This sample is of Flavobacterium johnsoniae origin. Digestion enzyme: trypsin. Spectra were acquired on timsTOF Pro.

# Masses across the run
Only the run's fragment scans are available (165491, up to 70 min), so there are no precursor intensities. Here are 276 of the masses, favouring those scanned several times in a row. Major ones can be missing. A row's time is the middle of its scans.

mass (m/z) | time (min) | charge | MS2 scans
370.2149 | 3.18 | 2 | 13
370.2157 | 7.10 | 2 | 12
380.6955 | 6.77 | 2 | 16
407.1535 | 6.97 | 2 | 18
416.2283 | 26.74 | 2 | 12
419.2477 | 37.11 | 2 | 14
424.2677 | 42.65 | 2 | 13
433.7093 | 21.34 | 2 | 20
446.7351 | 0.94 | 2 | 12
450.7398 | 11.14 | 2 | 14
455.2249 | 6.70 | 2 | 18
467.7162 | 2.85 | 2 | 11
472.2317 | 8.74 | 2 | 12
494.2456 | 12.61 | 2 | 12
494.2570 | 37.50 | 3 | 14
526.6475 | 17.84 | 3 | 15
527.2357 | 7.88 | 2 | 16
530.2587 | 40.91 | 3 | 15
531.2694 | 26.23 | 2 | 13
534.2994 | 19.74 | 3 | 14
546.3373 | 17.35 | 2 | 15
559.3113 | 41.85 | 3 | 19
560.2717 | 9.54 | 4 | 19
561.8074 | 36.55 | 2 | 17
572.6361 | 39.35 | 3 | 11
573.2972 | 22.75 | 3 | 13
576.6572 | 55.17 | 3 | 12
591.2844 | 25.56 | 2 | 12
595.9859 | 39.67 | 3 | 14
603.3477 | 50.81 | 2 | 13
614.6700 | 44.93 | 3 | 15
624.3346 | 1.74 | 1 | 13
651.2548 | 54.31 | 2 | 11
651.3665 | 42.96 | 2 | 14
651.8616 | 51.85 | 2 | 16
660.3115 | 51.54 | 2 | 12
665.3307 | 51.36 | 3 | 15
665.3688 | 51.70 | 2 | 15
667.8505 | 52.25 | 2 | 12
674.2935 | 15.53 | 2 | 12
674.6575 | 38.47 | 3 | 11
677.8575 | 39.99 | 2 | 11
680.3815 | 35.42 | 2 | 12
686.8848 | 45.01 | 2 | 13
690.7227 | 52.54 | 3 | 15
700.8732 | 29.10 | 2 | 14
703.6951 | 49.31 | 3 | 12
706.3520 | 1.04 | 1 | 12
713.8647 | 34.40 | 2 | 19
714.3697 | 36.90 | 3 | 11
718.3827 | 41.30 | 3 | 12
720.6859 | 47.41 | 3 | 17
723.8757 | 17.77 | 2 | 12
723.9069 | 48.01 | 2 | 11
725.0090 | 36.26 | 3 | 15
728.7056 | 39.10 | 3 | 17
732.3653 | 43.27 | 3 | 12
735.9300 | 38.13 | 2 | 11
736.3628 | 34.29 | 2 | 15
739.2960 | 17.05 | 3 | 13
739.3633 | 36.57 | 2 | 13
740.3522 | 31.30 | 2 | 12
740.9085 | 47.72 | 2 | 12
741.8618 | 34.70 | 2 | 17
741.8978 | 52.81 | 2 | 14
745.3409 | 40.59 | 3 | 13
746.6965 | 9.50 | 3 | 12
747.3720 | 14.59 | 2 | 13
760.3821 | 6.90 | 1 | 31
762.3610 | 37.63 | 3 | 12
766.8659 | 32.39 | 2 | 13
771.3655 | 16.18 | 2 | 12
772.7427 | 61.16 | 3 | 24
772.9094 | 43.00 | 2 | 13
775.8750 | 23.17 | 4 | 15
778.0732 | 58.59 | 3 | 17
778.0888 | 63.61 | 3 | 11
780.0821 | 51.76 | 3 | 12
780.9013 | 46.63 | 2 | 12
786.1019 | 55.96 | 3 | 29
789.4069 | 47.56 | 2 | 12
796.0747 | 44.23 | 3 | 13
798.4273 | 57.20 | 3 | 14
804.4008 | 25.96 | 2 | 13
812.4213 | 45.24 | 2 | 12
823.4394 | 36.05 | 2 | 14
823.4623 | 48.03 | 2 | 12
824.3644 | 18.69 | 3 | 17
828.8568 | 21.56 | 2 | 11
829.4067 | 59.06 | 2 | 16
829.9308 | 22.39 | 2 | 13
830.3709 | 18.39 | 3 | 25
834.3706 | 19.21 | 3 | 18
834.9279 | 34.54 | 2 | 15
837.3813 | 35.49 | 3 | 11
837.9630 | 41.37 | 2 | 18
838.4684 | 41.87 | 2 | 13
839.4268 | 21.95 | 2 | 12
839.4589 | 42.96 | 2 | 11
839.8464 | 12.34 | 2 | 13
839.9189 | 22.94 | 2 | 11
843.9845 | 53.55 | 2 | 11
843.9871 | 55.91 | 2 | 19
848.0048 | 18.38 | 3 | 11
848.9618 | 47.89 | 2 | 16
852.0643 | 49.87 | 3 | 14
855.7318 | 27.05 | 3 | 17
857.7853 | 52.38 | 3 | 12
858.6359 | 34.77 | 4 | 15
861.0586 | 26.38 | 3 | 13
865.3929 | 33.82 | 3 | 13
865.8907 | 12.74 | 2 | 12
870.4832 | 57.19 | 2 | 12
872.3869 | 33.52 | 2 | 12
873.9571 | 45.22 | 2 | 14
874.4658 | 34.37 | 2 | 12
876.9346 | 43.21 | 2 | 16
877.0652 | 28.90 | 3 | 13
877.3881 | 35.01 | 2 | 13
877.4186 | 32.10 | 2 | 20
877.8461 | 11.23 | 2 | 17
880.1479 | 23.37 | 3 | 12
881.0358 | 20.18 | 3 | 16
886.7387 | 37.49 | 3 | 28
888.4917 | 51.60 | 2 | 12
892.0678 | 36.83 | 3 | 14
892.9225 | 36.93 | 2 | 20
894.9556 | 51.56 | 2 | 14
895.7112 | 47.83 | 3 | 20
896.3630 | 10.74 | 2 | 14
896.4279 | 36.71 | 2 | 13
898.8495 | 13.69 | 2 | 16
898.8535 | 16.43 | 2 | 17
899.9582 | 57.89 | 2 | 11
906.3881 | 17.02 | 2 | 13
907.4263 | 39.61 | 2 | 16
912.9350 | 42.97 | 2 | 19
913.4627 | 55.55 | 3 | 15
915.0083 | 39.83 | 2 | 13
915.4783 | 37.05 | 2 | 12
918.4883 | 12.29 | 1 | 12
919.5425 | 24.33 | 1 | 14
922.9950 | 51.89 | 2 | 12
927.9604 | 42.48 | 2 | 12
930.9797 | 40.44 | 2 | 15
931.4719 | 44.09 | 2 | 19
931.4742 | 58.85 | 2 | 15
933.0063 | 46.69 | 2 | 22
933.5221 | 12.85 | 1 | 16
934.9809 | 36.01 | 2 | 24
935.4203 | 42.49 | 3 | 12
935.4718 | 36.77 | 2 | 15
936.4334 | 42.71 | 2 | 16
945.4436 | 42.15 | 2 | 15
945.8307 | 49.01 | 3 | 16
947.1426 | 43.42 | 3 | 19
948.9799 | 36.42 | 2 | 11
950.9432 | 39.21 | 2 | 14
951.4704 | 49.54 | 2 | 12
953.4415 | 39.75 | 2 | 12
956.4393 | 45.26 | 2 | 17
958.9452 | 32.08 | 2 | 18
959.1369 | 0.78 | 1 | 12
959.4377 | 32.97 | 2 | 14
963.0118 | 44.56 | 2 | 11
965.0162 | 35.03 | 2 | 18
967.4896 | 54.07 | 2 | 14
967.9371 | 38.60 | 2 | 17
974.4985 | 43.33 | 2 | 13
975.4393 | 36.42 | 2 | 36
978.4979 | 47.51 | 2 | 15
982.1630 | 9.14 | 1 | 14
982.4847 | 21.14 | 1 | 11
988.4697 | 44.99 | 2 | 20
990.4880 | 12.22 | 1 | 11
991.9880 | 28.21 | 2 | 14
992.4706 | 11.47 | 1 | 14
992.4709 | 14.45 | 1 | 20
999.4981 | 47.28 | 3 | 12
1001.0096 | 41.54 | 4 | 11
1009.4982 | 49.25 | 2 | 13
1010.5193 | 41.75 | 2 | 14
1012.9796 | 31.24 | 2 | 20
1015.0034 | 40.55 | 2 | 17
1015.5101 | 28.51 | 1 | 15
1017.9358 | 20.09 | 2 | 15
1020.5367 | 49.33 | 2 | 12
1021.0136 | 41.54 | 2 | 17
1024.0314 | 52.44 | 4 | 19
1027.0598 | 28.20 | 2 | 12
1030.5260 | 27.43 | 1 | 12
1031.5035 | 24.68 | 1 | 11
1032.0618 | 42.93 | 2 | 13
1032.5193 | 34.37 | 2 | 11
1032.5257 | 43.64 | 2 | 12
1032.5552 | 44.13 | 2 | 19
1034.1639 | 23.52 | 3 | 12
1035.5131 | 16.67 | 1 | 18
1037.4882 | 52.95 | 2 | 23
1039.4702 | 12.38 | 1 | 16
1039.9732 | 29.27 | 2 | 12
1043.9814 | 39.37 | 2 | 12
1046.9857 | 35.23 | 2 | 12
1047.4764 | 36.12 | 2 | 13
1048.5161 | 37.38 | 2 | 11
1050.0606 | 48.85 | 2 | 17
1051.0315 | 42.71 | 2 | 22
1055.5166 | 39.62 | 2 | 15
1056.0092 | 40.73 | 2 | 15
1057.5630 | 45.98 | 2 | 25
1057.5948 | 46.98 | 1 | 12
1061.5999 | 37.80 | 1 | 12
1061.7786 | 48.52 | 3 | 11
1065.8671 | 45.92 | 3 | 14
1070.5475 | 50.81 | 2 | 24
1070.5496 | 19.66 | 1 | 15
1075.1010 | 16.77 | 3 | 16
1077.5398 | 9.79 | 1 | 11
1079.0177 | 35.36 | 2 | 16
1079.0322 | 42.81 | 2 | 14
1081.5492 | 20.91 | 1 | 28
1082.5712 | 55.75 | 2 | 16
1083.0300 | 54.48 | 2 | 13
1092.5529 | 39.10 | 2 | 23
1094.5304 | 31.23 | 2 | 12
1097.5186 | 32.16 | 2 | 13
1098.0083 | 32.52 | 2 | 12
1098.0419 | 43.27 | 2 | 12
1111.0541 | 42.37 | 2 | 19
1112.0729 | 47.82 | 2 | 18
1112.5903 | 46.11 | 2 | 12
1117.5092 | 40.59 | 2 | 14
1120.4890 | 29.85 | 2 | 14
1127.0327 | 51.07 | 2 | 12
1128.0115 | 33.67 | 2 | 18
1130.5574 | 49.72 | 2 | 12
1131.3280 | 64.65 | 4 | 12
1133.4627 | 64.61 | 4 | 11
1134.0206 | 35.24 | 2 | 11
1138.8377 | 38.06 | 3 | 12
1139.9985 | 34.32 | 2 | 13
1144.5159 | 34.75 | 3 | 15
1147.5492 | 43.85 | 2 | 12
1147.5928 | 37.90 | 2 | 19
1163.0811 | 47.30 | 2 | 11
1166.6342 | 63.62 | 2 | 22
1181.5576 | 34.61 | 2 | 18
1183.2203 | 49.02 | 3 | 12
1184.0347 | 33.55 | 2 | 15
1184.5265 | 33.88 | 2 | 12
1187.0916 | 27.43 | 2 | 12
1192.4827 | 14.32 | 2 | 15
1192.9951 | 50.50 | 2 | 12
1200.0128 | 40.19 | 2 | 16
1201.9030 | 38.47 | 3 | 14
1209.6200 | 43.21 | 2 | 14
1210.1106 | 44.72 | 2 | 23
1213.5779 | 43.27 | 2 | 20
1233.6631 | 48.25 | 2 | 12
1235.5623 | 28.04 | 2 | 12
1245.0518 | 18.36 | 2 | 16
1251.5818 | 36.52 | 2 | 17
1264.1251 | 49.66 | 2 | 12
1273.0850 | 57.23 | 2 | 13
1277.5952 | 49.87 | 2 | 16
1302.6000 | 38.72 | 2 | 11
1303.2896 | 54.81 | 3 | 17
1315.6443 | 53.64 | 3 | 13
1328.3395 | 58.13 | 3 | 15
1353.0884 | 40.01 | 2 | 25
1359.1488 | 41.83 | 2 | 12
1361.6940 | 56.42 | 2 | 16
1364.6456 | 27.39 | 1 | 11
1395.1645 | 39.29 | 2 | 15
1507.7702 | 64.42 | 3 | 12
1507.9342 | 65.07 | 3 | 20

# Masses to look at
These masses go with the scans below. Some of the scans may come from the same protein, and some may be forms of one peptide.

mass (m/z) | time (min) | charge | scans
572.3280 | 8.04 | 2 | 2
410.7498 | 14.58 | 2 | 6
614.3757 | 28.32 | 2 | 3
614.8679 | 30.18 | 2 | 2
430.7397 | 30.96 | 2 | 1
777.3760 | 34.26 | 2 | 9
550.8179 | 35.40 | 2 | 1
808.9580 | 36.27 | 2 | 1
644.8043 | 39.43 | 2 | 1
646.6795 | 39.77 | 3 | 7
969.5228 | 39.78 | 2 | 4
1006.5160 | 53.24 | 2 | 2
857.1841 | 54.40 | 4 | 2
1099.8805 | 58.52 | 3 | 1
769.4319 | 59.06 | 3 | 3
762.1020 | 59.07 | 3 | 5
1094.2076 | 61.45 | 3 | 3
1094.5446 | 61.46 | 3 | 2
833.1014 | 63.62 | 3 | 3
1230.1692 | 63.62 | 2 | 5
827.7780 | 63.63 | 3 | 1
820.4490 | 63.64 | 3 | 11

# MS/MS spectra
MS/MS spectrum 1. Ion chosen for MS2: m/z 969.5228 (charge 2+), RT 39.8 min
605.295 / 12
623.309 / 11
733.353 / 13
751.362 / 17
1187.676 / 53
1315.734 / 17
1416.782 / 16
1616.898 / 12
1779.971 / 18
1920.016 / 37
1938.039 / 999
Peptide call: GTYSLTQPTIRPIFDTK
Conf.: very likely
Protein: 4Fe-4S ferredoxin, iron-sulfur binding domain protein (Fjoh_1635, A5FJF2)
Ions assigned: b6-H2O = 605.295 | b7-H2O = 733.353 | b7 = 751.362 | y10 = 1187.676 | y11 = 1315.734 | y12 = 1416.782 | y14 = 1616.898 | y15 = 1779.971 | parent = 1938.039

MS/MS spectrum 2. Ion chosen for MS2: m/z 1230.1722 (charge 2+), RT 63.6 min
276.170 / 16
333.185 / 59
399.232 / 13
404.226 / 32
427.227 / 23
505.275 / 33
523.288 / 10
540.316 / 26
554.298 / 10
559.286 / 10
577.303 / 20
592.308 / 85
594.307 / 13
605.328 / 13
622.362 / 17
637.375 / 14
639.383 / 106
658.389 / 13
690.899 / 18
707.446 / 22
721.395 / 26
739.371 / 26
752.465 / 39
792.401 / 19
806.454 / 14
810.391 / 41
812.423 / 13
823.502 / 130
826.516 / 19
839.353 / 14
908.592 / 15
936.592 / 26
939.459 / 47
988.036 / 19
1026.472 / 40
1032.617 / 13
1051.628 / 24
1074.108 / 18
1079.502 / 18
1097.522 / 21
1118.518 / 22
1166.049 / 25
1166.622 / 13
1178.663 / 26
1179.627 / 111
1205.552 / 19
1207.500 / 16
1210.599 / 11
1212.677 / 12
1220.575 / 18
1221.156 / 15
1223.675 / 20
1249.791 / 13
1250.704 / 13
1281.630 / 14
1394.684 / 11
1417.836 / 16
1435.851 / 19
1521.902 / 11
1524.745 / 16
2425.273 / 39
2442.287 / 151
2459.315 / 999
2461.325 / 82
Peptide call: NAQLLVLAINQALASEAFSTAGTR
Conf.: near certain
Protein: 4Fe-4S ferredoxin, iron-sulfur binding domain protein (Fjoh_1635, A5FJF2)
Ions assigned: y2 = 276.170 | y3 = 333.185 | a4 = 399.232 | y4 = 404.226 | b4 = 427.227 | y5 = 505.275 | b5-NH3 = 523.288 | b5 = 540.316 | y6 = 592.308 | b6-NH3 = 622.362 | b6 = 639.383 | y7 = 739.371 | b7 = 752.465 | y8-H2O = 792.401 | y16-NH3(2+) = 810.391 | b8 = 823.502 | a9 = 908.592 | b9 = 936.592 | y9 = 939.459 | y10 = 1026.472 | b10-H2O = 1032.617 | y11-H2O = 1079.502 | y11 = 1097.522 | y12 = 1210.599 | parent-H2O(2+) = 1221.156 | y13 = 1281.630 | parent = 2459.315

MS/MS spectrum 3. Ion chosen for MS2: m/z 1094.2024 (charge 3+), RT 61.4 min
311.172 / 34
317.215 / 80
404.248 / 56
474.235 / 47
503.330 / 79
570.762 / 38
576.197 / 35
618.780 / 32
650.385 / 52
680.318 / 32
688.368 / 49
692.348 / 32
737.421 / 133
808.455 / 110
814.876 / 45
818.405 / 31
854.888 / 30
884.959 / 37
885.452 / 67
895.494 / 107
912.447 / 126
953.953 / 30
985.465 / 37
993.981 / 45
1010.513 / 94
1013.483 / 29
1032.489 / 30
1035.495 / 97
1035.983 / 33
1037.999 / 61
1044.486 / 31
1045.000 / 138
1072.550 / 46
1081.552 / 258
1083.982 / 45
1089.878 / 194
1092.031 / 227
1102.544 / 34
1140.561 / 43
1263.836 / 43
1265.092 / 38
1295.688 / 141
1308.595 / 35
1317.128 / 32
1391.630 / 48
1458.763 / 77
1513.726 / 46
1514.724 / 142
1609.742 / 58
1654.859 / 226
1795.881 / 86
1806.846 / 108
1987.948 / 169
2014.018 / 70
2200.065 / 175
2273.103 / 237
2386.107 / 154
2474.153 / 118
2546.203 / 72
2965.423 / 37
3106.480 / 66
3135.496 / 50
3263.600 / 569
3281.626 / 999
Peptide call: DMN[Ammonia-loss]AGSVHTLIM[Oxidation]SGVNPVYTLADSASFVSGLK
Conf.: long shot
Not ruled out: DMNAGSVHTLIM[Oxidation]SGVN[Ammonia-loss]PVYTLADSASFVSGLK (long shot)
The doubt is over which residue is modified.
Protein: 4Fe-4S ferredoxin, iron-sulfur binding domain protein (Fjoh_1635, A5FJF2), if the peptide is right
Ions assigned (top candidate): internal-VNP = 311.172 | y3 = 317.215 | y4 = 404.248 | internal-NPVY = 474.235 | y6 = 650.385 | y7 = 737.421 | y8 = 808.455 | y17(2+) = 884.959 | y9 = 895.494 | y10 = 1010.513 | y11 = 1081.552 | b21-NH3(2+) = 1092.031 | y13 = 1295.688 | y14 = 1458.763 | y16 = 1654.859 | b21 = 2200.065 | b23 = 2386.107

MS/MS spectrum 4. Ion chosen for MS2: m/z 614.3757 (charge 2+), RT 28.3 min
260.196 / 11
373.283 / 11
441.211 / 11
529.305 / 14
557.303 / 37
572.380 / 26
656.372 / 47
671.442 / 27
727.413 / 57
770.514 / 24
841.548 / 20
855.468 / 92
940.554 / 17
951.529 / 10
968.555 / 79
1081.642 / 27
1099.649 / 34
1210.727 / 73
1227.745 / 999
Peptide call: KGSNAVVAQLIK
Conf.: near certain
Protein: 4Fe-4S ferredoxin, iron-sulfur binding domain protein (Fjoh_1635, A5FJF2)
Ions assigned: y2 = 260.196 | y3 = 373.283 | b5-NH3 = 441.211 | b6 = 557.303 | y5 = 572.380 | b7 = 656.372 | y6 = 671.442 | b8 = 727.413 | y7 = 770.514 | y8 = 841.548 | b9 = 855.468 | a10 = 940.554 | b10-NH3 = 951.529 | b10 = 968.555 | b11 = 1081.642 | y11 = 1099.649 | parent = 1227.745

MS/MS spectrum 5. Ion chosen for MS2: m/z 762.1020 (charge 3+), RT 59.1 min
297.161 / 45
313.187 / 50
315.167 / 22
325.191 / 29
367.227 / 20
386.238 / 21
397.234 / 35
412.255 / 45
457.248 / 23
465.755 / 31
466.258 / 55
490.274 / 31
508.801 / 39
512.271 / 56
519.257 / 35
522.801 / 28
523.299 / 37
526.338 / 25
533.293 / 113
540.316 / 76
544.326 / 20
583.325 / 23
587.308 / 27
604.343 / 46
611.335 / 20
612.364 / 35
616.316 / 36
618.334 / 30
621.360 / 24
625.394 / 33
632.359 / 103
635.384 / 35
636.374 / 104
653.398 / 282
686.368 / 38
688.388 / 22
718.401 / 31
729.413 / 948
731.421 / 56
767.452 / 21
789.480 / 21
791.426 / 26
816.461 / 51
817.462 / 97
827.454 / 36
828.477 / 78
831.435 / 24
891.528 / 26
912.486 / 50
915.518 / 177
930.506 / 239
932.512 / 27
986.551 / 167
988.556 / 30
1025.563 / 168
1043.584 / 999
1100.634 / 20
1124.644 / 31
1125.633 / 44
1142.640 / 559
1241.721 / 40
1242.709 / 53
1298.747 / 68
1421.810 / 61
Peptide call: QALVQIYNIVVGASVPVSLDAK
Conf.: near certain
Protein: 4Fe-4S ferredoxin, iron-sulfur binding domain protein (Fjoh_1635, A5FJF2)
Ions assigned: b3 = 313.187 | y3-H2O = 315.167 | b4 = 412.255 | internal-PVSLD = 512.271 | internal-QIYN = 519.257 | y5 = 533.293 | b5 = 540.316 | y13(2+) = 621.360 | y6 = 632.359 | b6-H2O = 635.384 | b6-NH3 = 636.374 | b6 = 653.398 | y7 = 729.413 | b7 = 816.461 | y8 = 828.477 | b8-H2O = 912.486 | y9 = 915.518 | b8 = 930.506 | y10 = 986.551 | b9-H2O = 1025.563 | b9 = 1043.584 | b10-H2O = 1124.644 | b10-NH3 = 1125.633 | b10 = 1142.640 | b11 = 1241.721 | b12 = 1298.747

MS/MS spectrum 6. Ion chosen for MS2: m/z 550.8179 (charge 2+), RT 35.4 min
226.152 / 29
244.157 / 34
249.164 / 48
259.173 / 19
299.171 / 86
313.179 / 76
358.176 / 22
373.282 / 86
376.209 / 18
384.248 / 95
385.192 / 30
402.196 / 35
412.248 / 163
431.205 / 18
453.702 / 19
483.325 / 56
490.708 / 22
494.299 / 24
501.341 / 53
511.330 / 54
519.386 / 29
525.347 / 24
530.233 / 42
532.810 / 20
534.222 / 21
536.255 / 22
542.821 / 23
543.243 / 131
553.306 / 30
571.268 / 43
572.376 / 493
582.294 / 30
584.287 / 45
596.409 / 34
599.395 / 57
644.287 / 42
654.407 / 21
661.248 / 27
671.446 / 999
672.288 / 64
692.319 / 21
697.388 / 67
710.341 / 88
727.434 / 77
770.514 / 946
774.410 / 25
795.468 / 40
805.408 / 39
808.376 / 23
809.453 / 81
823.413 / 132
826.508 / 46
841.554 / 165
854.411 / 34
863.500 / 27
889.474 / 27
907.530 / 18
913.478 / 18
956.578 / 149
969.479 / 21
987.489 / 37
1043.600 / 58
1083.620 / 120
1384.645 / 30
Against scan 4, this peptide measures about 127.12 Da lighter. The peaks in common include that scan's y3, y5, y6, y7 and y8.
Peptide call: GSN[Deamidated]AVVAQLIK
Conf.: near certain
Protein: 4Fe-4S ferredoxin, iron-sulfur binding domain protein (Fjoh_1635, A5FJF2)
Ions assigned: internal-VAQ = 299.171 | y3 = 373.282 | y4 = 501.341 | y5 = 572.376 | b7-H2O = 582.294 | y6 = 671.446 | b8-H2O = 710.341 | y7 = 770.514 | y8 = 841.554 | y9 = 956.578 | y10 = 1043.600

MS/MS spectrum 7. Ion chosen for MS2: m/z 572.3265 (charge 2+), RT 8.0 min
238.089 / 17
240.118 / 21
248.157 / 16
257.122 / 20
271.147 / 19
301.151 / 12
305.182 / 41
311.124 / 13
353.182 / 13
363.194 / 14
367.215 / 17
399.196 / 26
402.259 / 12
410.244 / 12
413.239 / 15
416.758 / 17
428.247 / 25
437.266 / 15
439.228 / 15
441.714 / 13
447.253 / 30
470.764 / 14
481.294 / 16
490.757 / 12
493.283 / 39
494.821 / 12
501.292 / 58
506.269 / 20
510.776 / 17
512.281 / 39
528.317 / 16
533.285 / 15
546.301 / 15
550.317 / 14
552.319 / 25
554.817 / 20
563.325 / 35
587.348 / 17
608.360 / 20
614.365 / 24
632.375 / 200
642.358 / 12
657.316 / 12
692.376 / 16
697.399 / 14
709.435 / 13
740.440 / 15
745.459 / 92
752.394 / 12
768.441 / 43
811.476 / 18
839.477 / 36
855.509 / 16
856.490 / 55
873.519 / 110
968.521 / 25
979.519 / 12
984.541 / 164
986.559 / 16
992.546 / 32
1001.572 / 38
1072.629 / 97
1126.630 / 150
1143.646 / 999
Peptide call: AAQQLK[Carbamidomethyl]AAGTK
Conf.: very likely
Protein: 4Fe-4S ferredoxin, iron-sulfur binding domain protein (Fjoh_1635, A5FJF2)
Ions assigned: y2 = 248.157 | internal-AAGT = 301.151 | y3 = 305.182 | b4 = 399.196 | y8(2+) = 437.266 | y5 = 447.253 | b10-NH3(2+) = 490.757 | y9(2+) = 501.292 | b5 = 512.281 | parent-H2O(2+) = 563.325 | y6-H2O = 614.365 | y6 = 632.375 | b6 = 697.399 | a7 = 740.440 | y7 = 745.459 | b7 = 768.441 | a8 = 811.476 | b8 = 839.477 | y8-H2O = 855.509 | y8-NH3 = 856.490 | y8 = 873.519 | b10-H2O = 979.519 | y9-NH3 = 984.541 | y9 = 1001.572 | y10 = 1072.629 | parent = 1143.646

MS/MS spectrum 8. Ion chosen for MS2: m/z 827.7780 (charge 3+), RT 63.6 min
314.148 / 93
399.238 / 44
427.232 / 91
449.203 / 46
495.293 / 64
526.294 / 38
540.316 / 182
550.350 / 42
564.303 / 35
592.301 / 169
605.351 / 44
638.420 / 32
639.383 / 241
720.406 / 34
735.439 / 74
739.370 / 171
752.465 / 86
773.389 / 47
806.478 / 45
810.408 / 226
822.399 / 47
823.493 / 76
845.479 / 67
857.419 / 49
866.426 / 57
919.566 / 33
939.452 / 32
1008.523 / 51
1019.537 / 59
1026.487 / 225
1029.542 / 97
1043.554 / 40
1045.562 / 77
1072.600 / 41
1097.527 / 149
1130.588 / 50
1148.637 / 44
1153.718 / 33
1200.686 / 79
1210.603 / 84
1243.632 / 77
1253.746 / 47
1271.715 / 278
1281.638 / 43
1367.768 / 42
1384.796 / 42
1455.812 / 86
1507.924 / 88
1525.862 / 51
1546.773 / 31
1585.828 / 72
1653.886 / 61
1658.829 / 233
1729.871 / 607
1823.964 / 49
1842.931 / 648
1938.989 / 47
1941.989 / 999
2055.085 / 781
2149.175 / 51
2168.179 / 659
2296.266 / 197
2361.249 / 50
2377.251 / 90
Peptide call: unassigned

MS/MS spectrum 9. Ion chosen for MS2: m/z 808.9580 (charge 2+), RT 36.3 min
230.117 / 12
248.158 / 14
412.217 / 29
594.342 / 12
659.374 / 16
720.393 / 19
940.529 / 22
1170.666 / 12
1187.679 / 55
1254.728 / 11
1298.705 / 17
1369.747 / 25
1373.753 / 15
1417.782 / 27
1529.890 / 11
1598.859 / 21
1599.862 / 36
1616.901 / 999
Peptide call: SLTQPTIRPIFDTK
Conf.: very likely
Protein: 4Fe-4S ferredoxin, iron-sulfur binding domain protein (Fjoh_1635, A5FJF2)
Ions assigned: y2 = 248.158 | b4-H2O = 412.217 | y10(2+) = 594.342 | y6 = 720.393 | y10-NH3 = 1170.666 | y10 = 1187.679 | b11 = 1254.728 | y11-NH3 = 1298.705 | b12 = 1369.747 | parent = 1616.901

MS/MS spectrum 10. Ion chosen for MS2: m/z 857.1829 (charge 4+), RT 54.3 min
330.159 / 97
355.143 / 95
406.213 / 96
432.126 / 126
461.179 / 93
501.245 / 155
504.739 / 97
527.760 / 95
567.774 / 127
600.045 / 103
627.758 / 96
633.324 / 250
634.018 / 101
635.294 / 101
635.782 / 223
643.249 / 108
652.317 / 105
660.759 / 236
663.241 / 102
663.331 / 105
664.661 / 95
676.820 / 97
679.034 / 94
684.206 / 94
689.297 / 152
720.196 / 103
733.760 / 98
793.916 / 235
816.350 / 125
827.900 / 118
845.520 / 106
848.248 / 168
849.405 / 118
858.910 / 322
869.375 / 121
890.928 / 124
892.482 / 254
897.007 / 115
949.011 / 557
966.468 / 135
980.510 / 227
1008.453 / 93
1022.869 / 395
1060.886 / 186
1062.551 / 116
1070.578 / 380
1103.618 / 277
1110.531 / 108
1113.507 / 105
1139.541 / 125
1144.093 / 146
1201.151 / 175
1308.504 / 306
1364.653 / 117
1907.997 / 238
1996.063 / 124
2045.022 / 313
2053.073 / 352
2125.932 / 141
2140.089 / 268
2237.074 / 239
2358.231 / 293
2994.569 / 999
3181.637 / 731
Peptide call: DMNAGSVHTLIM[Oxidation]SGVNPVYTLADSASFVSGLKK
Conf.: toss-up
Protein: 4Fe-4S ferredoxin, iron-sulfur binding domain protein (Fjoh_1635, A5FJF2), if the peptide is right
Ions assigned: b10-H2O(2+) = 504.739 | b12-NH3(2+) = 635.294 | y15(2+) = 793.916 | y18(2+) = 949.011 | b10-H2O = 1008.453 | y21(2+) = 1070.578 | b11 = 1139.541 | y22(2+) = 1144.093 | y19 = 1996.063 | y20 = 2053.073 | y21 = 2140.089 | y29 = 2994.569

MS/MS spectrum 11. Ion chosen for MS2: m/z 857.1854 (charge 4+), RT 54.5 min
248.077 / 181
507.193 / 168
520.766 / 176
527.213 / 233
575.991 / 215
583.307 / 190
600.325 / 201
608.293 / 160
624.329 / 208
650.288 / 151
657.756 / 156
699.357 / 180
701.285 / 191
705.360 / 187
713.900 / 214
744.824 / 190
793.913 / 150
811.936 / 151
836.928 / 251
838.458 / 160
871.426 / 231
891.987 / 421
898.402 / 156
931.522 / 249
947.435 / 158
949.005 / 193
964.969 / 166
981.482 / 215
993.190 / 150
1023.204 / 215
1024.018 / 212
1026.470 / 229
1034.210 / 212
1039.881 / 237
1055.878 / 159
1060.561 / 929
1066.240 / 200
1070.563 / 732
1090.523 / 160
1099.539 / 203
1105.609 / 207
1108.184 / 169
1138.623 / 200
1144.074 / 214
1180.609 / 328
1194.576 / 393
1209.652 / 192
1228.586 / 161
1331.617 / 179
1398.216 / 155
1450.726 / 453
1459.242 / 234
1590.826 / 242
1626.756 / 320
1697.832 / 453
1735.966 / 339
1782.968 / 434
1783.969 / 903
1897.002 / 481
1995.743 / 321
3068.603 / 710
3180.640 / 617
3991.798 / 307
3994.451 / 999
Peptide call: DMNAGSVHTLIM[Oxidation]SGVNPVYTLADSASFVSGLKK
Conf.: very likely
Protein: 4Fe-4S ferredoxin, iron-sulfur binding domain protein (Fjoh_1635, A5FJF2)
Ions assigned: y15(2+) = 793.913 | y24(3+) = 838.458 | y17(2+) = 891.987 | y18(2+) = 949.005 | b10 = 1026.470 | y31(3+) = 1060.561 | y21(2+) = 1070.563 | y11 = 1138.623 | y22(2+) = 1144.074 | y12 = 1209.652 | b16-NH3 = 1626.756 | y17 = 1782.968 | y17 M+1 = 1783.969 | y18 = 1897.002

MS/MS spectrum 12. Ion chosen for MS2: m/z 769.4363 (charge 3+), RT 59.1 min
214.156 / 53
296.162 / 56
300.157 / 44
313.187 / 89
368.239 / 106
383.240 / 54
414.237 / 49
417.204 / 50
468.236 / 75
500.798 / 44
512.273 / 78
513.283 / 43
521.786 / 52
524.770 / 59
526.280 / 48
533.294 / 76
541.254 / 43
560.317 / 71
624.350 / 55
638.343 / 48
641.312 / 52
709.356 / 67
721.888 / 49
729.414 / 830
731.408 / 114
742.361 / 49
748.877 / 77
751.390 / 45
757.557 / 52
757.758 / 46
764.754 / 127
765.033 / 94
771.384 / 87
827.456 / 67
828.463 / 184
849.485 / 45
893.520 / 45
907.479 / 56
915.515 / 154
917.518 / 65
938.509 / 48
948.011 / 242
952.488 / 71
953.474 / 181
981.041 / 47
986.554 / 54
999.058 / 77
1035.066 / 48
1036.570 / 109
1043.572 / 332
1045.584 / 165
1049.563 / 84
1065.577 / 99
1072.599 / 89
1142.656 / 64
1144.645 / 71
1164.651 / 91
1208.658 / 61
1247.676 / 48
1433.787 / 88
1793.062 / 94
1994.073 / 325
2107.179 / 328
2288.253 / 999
Peptide call: not identified

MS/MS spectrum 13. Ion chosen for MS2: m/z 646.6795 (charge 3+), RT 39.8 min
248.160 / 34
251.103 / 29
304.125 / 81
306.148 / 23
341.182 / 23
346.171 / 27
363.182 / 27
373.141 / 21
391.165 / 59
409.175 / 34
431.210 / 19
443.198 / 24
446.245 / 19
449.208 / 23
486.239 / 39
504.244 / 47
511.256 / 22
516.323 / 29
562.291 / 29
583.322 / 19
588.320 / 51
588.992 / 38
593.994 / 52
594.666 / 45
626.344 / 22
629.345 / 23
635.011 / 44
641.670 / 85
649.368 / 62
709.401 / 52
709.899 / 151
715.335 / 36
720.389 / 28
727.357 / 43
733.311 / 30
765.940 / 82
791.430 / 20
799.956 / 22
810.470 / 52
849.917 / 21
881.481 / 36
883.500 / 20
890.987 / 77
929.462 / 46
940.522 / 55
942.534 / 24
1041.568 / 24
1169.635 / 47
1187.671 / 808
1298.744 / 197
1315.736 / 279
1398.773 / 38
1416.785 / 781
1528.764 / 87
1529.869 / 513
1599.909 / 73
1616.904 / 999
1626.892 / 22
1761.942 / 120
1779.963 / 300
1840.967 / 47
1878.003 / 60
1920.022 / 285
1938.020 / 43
The same neutral mass as scan 1, at another charge and at about the same time. Recurring here: that scan's y10, y11, y12, y14 and y15.
Peptide call: GTYSLTQPTIRPIFDTK
Conf.: near certain
Protein: 4Fe-4S ferredoxin, iron-sulfur binding domain protein (Fjoh_1635, A5FJF2)
Ions assigned: y2 = 248.160 | internal-YS = 251.103 | b3-H2O = 304.125 | y3 = 363.182 | b4-H2O = 391.165 | b4 = 409.175 | b5-H2O = 504.244 | y15(3+) = 593.994 | y11-H2O(2+) = 649.368 | y6 = 720.389 | y14-H2O(2+) = 799.956 | y15-H2O(2+) = 881.481 | y10 = 1187.671 | y11 = 1315.736 | y12-H2O = 1398.773 | y12 = 1416.785 | y13 = 1529.869 | y14 = 1616.904 | y15-H2O = 1761.942 | y15 = 1779.963 | parent = 1938.020

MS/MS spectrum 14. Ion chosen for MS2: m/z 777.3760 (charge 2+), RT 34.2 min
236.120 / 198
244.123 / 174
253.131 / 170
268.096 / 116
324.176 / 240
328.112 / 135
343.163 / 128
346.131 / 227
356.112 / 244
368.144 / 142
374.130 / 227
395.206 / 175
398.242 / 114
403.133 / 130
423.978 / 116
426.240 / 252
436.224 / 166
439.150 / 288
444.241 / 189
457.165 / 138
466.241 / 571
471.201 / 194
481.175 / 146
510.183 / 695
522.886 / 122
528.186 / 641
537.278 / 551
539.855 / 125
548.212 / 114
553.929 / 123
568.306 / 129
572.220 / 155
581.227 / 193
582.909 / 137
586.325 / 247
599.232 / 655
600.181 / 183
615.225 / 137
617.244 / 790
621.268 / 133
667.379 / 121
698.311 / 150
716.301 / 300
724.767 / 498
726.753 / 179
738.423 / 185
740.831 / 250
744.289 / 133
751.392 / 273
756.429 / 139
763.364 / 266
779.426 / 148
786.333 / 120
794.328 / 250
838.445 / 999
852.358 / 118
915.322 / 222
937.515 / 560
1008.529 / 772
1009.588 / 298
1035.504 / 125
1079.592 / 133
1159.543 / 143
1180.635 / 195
Peptide call: EDETAAVSTIAAAAPH
Conf.: near certain
Protein: 4Fe-4S ferredoxin, iron-sulfur binding domain protein (Fjoh_1635, A5FJF2)
Ions assigned: y2 = 253.131 | a3 = 346.131 | b3-H2O = 356.112 | y4 = 395.206 | b4-H2O = 457.165 | y5 = 466.241 | b5-H2O = 528.186 | y6 = 537.278 | b6-H2O = 599.232 | b6 = 617.244 | b7-H2O = 698.311 | b7 = 716.301 | y9 = 838.445 | y10 = 937.515 | y12 = 1079.592 | b12 = 1159.543 | y13 = 1180.635

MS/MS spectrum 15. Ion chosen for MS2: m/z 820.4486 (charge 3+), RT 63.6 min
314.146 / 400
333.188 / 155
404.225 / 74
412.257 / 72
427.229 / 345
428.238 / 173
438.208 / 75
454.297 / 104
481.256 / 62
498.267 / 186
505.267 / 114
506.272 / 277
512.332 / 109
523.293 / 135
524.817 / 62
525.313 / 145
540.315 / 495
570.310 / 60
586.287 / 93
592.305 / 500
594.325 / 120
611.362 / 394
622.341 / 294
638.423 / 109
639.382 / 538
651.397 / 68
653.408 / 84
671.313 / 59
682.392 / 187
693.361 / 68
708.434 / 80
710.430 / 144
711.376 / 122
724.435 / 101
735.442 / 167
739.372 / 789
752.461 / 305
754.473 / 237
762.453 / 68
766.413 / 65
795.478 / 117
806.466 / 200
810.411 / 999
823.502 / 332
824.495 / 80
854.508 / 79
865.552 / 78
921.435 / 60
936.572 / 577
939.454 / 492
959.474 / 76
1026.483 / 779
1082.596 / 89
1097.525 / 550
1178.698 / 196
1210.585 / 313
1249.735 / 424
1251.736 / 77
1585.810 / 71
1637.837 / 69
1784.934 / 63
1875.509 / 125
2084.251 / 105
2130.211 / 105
Same neutral mass as scan 2, in a different charge state and at about the same time. The peaks in common include that scan's y3, y4, y5, y6, y7, y9, y10 and y11.
Peptide call: NAQLLVLAINQALASEAFSTAGTR
Conf.: near certain
Protein: 4Fe-4S ferredoxin, iron-sulfur binding domain protein (Fjoh_1635, A5FJF2)
Ions assigned: b3 = 314.146 | y3 = 333.188 | y4 = 404.225 | internal-LAIN = 412.257 | b4 = 427.229 | y5 = 505.267 | b5-NH3 = 523.293 | b5 = 540.315 | y6 = 592.305 | b6 = 639.382 | b7-NH3 = 735.442 | y7 = 739.372 | b7 = 752.461 | y8 = 810.411 | b8 = 823.502 | y9-H2O = 921.435 | y9 = 939.454 | y10 = 1026.483 | y11 = 1097.525 | b11 = 1178.698 | b12 = 1249.735

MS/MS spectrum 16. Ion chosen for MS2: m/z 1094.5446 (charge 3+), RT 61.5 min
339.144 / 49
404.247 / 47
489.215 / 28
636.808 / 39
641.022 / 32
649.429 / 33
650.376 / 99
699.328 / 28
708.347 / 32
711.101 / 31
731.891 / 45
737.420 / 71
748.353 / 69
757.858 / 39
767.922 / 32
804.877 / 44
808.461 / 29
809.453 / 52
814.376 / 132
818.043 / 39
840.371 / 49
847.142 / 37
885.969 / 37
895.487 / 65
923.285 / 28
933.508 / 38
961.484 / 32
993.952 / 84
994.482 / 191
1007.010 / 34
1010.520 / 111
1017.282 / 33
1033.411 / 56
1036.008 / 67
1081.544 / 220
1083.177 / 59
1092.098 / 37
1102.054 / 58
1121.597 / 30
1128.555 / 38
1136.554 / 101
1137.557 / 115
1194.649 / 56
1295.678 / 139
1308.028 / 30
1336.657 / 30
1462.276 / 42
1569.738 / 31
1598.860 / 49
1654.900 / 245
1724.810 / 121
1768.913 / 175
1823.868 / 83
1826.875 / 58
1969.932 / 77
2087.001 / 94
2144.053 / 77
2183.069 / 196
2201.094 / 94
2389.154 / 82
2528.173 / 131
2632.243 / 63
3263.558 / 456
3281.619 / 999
Peptide call: DMNAGSVHTLIMSGVNPVYTLADSASFVSGLK
Conf.: very likely
Protein: 4Fe-4S ferredoxin, iron-sulfur binding domain protein (Fjoh_1635, A5FJF2)
Ions assigned: y4 = 404.247 | y6 = 650.376 | y7 = 737.420 | b15-H2O(2+) = 748.353 | y8 = 808.461 | b16(2+) = 814.376 | y9 = 895.487 | y10 = 1010.520 | y11 = 1081.544 | b22(2+) = 1136.554 | y12 = 1194.649 | y13 = 1295.678 | y16 = 1654.900 | b17 = 1724.810 | y17 = 1768.913 | b18 = 1823.868 | b19-NH3 = 1969.932 | b21-H2O = 2183.069 | b21 = 2201.094 | b25-NH3 = 2528.173 | b26 = 2632.243 | parent = 3281.619

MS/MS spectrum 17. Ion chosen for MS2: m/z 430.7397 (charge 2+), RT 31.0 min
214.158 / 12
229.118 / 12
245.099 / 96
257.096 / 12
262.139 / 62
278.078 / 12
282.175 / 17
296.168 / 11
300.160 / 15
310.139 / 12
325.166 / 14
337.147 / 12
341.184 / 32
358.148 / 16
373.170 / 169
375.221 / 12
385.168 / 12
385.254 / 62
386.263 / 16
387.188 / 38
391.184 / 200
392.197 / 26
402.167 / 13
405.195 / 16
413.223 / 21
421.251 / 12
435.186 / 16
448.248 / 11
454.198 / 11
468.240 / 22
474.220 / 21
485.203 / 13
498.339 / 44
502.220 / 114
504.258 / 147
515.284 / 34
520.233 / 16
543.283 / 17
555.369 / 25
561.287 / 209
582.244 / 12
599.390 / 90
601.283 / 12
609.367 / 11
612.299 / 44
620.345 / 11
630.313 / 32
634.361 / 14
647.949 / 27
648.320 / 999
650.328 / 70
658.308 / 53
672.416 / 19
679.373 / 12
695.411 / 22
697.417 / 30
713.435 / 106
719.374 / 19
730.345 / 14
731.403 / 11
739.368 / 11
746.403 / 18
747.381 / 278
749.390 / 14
Peptide call: LVSGIEDK
Conf.: near certain
Protein: 4Fe-4S ferredoxin, iron-sulfur binding domain protein (Fjoh_1635, A5FJF2)
Ions assigned: y2 = 262.139 | y3-H2O = 373.170 | internal-SGIE = 387.188 | y3 = 391.184 | y4 = 504.258 | y5-H2O = 543.283 | y5 = 561.287 | y6-H2O = 630.313 | y6 = 648.320 | y7 = 747.381

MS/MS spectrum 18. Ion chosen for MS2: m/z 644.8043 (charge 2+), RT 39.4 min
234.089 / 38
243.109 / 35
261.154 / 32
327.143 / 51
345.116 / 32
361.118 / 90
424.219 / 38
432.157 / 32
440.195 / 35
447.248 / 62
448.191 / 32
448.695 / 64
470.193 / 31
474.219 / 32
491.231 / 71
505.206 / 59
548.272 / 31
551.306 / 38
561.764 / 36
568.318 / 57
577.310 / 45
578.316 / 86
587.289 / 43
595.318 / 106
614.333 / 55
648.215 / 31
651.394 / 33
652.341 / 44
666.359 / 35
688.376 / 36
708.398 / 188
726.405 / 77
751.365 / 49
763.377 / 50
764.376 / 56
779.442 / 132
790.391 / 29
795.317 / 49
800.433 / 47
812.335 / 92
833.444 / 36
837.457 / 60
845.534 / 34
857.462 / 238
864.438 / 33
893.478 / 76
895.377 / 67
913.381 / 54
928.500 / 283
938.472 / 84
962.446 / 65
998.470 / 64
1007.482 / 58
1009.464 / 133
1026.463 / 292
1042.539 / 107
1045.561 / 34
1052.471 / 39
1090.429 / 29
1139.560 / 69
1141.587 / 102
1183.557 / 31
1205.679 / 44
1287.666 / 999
Peptide call: DMNAGSVHTLIM
Conf.: near certain
Protein: 4Fe-4S ferredoxin, iron-sulfur binding domain protein (Fjoh_1635, A5FJF2)
Ions assigned: internal-NAG = 243.109 | b3 = 361.118 | b4 = 432.157 | b9-H2O(2+) = 448.191 | b11-NH3(2+) = 561.764 | y11(2+) = 587.289 | y5 = 614.333 | b8-NH3 = 795.317 | y7 = 800.433 | b8 = 812.335 | y8 = 857.462 | b9-H2O = 895.377 | b9 = 913.381 | y9 = 928.500 | a10 = 998.470 | b10 = 1026.463 | y10 = 1042.539 | b11 = 1139.560

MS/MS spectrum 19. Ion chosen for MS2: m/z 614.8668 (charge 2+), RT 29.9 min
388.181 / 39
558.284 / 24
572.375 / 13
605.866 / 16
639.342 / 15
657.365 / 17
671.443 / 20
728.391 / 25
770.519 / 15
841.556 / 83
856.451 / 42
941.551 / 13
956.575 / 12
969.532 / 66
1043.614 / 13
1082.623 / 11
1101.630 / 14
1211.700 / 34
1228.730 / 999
Relative to scan 4, this peptide measures about 0.98 Da heavier. Recurring here: that scan's y5, y6, y7 and y8. Moved by the same mass: that scan's b6 to 558.284, b8 to 728.391, b9 to 856.451, b10 to 969.532, b11 to 1082.623.
Peptide call: KGSN[Deamidated]AVVAQLIK
Conf.: near certain
Protein: 4Fe-4S ferredoxin, iron-sulfur binding domain protein (Fjoh_1635, A5FJF2)
Ions assigned: b4 = 388.181 | b6 = 558.284 | y5 = 572.375 | parent-H2O(2+) = 605.866 | b7-H2O = 639.342 | y6 = 671.443 | b8 = 728.391 | y7 = 770.519 | y8 = 841.556 | b9 = 856.451 | y9 = 956.575 | b10 = 969.532 | y10 = 1043.614 | b11 = 1082.623 | parent = 1228.730

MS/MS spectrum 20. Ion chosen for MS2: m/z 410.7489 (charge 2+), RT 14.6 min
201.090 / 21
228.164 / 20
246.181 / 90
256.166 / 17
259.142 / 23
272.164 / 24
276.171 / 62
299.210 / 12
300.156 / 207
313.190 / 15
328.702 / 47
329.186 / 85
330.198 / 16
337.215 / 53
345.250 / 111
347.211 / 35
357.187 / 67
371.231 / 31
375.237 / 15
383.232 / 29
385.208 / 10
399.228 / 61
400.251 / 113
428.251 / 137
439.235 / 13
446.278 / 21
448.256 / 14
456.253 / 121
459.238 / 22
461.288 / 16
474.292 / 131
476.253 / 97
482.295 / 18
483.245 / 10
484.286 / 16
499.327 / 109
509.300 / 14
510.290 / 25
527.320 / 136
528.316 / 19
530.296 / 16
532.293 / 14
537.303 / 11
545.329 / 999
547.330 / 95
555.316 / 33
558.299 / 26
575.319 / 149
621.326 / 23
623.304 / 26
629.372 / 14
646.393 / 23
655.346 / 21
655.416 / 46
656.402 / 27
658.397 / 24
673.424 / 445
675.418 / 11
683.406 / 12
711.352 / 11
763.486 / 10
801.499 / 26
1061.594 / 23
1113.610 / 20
Peptide call: FKAEVVK
Conf.: near certain
Protein: 4Fe-4S ferredoxin, iron-sulfur binding domain protein (Fjoh_1635, A5FJF2)
Ions assigned: y2 = 246.181 | b2-NH3 = 259.142 | b2 = 276.171 | internal-AEV = 300.156 | y6-NH3(2+) = 328.702 | b6-NH3(2+) = 329.186 | y6(2+) = 337.215 | y3 = 345.250 | b3 = 347.211 | internal-KAEV = 428.251 | a4 = 448.256 | y4 = 474.292 | b4 = 476.253 | y5-H2O = 527.320 | y5 = 545.329 | b5 = 575.319 | y6-H2O = 655.416 | y6-NH3 = 656.402 | y6 = 673.424

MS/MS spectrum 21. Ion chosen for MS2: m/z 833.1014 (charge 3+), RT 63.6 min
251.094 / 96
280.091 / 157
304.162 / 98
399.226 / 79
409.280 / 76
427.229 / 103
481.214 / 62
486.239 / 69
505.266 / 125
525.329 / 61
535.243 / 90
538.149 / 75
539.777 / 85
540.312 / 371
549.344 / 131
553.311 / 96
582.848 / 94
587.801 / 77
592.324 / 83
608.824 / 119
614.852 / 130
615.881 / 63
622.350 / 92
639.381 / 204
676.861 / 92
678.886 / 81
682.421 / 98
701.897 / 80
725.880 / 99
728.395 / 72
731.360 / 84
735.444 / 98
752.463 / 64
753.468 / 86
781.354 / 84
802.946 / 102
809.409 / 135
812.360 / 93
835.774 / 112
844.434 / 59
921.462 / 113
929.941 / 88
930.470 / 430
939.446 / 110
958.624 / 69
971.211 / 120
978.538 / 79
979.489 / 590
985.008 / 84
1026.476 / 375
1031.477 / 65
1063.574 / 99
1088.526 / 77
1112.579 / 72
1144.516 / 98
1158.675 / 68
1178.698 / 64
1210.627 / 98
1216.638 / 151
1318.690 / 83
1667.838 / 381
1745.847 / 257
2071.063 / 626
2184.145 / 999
Peptide call: no peptide assigned

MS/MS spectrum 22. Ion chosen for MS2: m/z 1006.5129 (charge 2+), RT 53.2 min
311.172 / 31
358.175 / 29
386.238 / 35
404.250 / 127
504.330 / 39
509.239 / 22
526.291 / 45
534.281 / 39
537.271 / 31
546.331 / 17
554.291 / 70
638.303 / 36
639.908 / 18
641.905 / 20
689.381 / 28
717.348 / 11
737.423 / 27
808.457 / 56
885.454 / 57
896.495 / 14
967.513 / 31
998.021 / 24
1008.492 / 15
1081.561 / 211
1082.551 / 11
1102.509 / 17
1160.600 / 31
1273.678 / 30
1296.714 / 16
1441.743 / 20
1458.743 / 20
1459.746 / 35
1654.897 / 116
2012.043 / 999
Against scan 16, this peptide measures about 1269.60 Da lighter. Recurring here: that scan's y4, y7, y8, y11 and y16.
Peptide call: SGVNPVYTLADSASFVSGLK
Conf.: very likely
Protein: 4Fe-4S ferredoxin, iron-sulfur binding domain protein (Fjoh_1635, A5FJF2)
Ions assigned: internal-VNP = 311.172 | b4 = 358.175 | y4-H2O = 386.238 | y4 = 404.250 | b6-NH3 = 537.271 | b6 = 554.291 | b7 = 717.348 | y7 = 737.423 | y8 = 808.457 | parent-NH3(2+) = 998.021 | y11 = 1081.561 | y14-NH3 = 1441.743 | y14 = 1458.743 | y16 = 1654.897 | parent = 2012.043

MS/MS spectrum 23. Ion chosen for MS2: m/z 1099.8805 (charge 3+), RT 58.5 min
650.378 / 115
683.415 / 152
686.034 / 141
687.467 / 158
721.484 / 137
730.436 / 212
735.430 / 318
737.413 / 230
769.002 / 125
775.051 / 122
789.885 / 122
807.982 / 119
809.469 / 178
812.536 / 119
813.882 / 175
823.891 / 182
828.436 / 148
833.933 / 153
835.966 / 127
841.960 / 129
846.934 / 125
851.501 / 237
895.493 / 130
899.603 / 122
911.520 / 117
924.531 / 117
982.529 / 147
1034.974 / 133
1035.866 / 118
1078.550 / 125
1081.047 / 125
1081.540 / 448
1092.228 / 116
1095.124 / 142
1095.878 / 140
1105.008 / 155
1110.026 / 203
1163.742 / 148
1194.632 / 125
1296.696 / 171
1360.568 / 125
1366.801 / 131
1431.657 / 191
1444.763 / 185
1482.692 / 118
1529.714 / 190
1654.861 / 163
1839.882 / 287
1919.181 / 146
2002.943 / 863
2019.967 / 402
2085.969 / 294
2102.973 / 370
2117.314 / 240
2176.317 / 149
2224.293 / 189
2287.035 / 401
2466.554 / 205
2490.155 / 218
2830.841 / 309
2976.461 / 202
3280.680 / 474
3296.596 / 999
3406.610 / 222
Compared with scan 16, this peptide measures about 16.01 Da heavier. The peaks in common include scan 16's y6, y7, y9, y11 and y12. Moved by the same mass: scan 16's b18 to 1839.882.
Peptide call: DMNAGSVHTLIM[Oxidation]SGVNPVYTLADSASFVSGLK
Conf.: likely
Not ruled out: DM[Oxidation]NAGSVHTLIMSGVNPVYTLADSASFVSGLK (long shot)
The doubt is over which residue is modified.
Protein: 4Fe-4S ferredoxin, iron-sulfur binding domain protein (Fjoh_1635, A5FJF2)
Ions assigned (top candidate): y6 = 650.378 | y7 = 737.413 | b16-NH3(2+) = 813.882 | y9 = 895.493 | y11 = 1081.540 | y12 = 1194.632 | b29-NH3(2+) = 1482.692 | b15 = 1529.714 | y16 = 1654.861 | b18 = 1839.882 | b19 = 2002.943 | b20-H2O = 2085.969 | b24 = 2490.155

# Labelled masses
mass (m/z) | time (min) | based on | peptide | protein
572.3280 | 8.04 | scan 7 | AAQQLK[Carbamidomethyl]AAGTK | 4Fe-4S ferredoxin, iron-sulfur binding domain protein (A5FJF2)
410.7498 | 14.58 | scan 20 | FKAEVVK | 4Fe-4S ferredoxin, iron-sulfur binding domain protein (A5FJF2)
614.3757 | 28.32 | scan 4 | KGSNAVVAQLIK | 4Fe-4S ferredoxin, iron-sulfur binding domain protein (A5FJF2)
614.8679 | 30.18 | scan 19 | KGSN[Deamidated]AVVAQLIK | 4Fe-4S ferredoxin, iron-sulfur binding domain protein (A5FJF2)
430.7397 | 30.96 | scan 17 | LVSGIEDK | 4Fe-4S ferredoxin, iron-sulfur binding domain protein (A5FJF2)
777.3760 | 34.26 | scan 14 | EDETAAVSTIAAAAPH | 4Fe-4S ferredoxin, iron-sulfur binding domain protein (A5FJF2)
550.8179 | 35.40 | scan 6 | GSN[Deamidated]AVVAQLIK | 4Fe-4S ferredoxin, iron-sulfur binding domain protein (A5FJF2)
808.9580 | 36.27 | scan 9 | SLTQPTIRPIFDTK | 4Fe-4S ferredoxin, iron-sulfur binding domain protein (A5FJF2)
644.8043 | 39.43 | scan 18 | DMNAGSVHTLIM | 4Fe-4S ferredoxin, iron-sulfur binding domain protein (A5FJF2)
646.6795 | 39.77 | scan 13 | GTYSLTQPTIRPIFDTK | 4Fe-4S ferredoxin, iron-sulfur binding domain protein (A5FJF2)
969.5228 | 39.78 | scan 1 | GTYSLTQPTIRPIFDTK | 4Fe-4S ferredoxin, iron-sulfur binding domain protein (A5FJF2)
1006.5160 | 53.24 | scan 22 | SGVNPVYTLADSASFVSGLK | 4Fe-4S ferredoxin, iron-sulfur binding domain protein (A5FJF2)
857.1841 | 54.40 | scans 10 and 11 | DMNAGSVHTLIM[Oxidation]SGVNPVYTLADSASFVSGLKK | 4Fe-4S ferredoxin, iron-sulfur binding domain protein (A5FJF2)
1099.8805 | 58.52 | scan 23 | DMNAGSVHTLIM[Oxidation]SGVNPVYTLADSASFVSGLK (site uncertain) | 4Fe-4S ferredoxin, iron-sulfur binding domain protein (A5FJF2)
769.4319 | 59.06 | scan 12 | unassigned | -
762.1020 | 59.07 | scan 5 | QALVQIYNIVVGASVPVSLDAK | 4Fe-4S ferredoxin, iron-sulfur binding domain protein (A5FJF2)
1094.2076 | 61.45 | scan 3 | DMN[Ammonia-loss]AGSVHTLIM[Oxidation]SGVNPVYTLADSASFVSGLK (only a guess) | 4Fe-4S ferredoxin, iron-sulfur binding domain protein (A5FJF2), if the peptide is right
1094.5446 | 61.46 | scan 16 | DMNAGSVHTLIMSGVNPVYTLADSASFVSGLK | 4Fe-4S ferredoxin, iron-sulfur binding domain protein (A5FJF2)
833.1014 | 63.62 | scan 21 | unassigned | -
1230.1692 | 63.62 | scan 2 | NAQLLVLAINQALASEAFSTAGTR | 4Fe-4S ferredoxin, iron-sulfur binding domain protein (A5FJF2)
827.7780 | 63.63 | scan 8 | unassigned | -
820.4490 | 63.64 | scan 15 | NAQLLVLAINQALASEAFSTAGTR | 4Fe-4S ferredoxin, iron-sulfur binding domain protein (A5FJF2)

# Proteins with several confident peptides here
- Scans 1, 2, 4, 5, 6, 7, 9, 11, 13, 14, 15, 16, 17, 18, 19, 20, 22 and 23: 14 peptides of 4Fe-4S ferredoxin, iron-sulfur binding domain protein (Fjoh_1635, A5FJF2). These scans cover residues 306-345, 348-379, 383-427, 438-453 and 466-482 of its 1019 residues. Scans 3 and 10 may belong here too.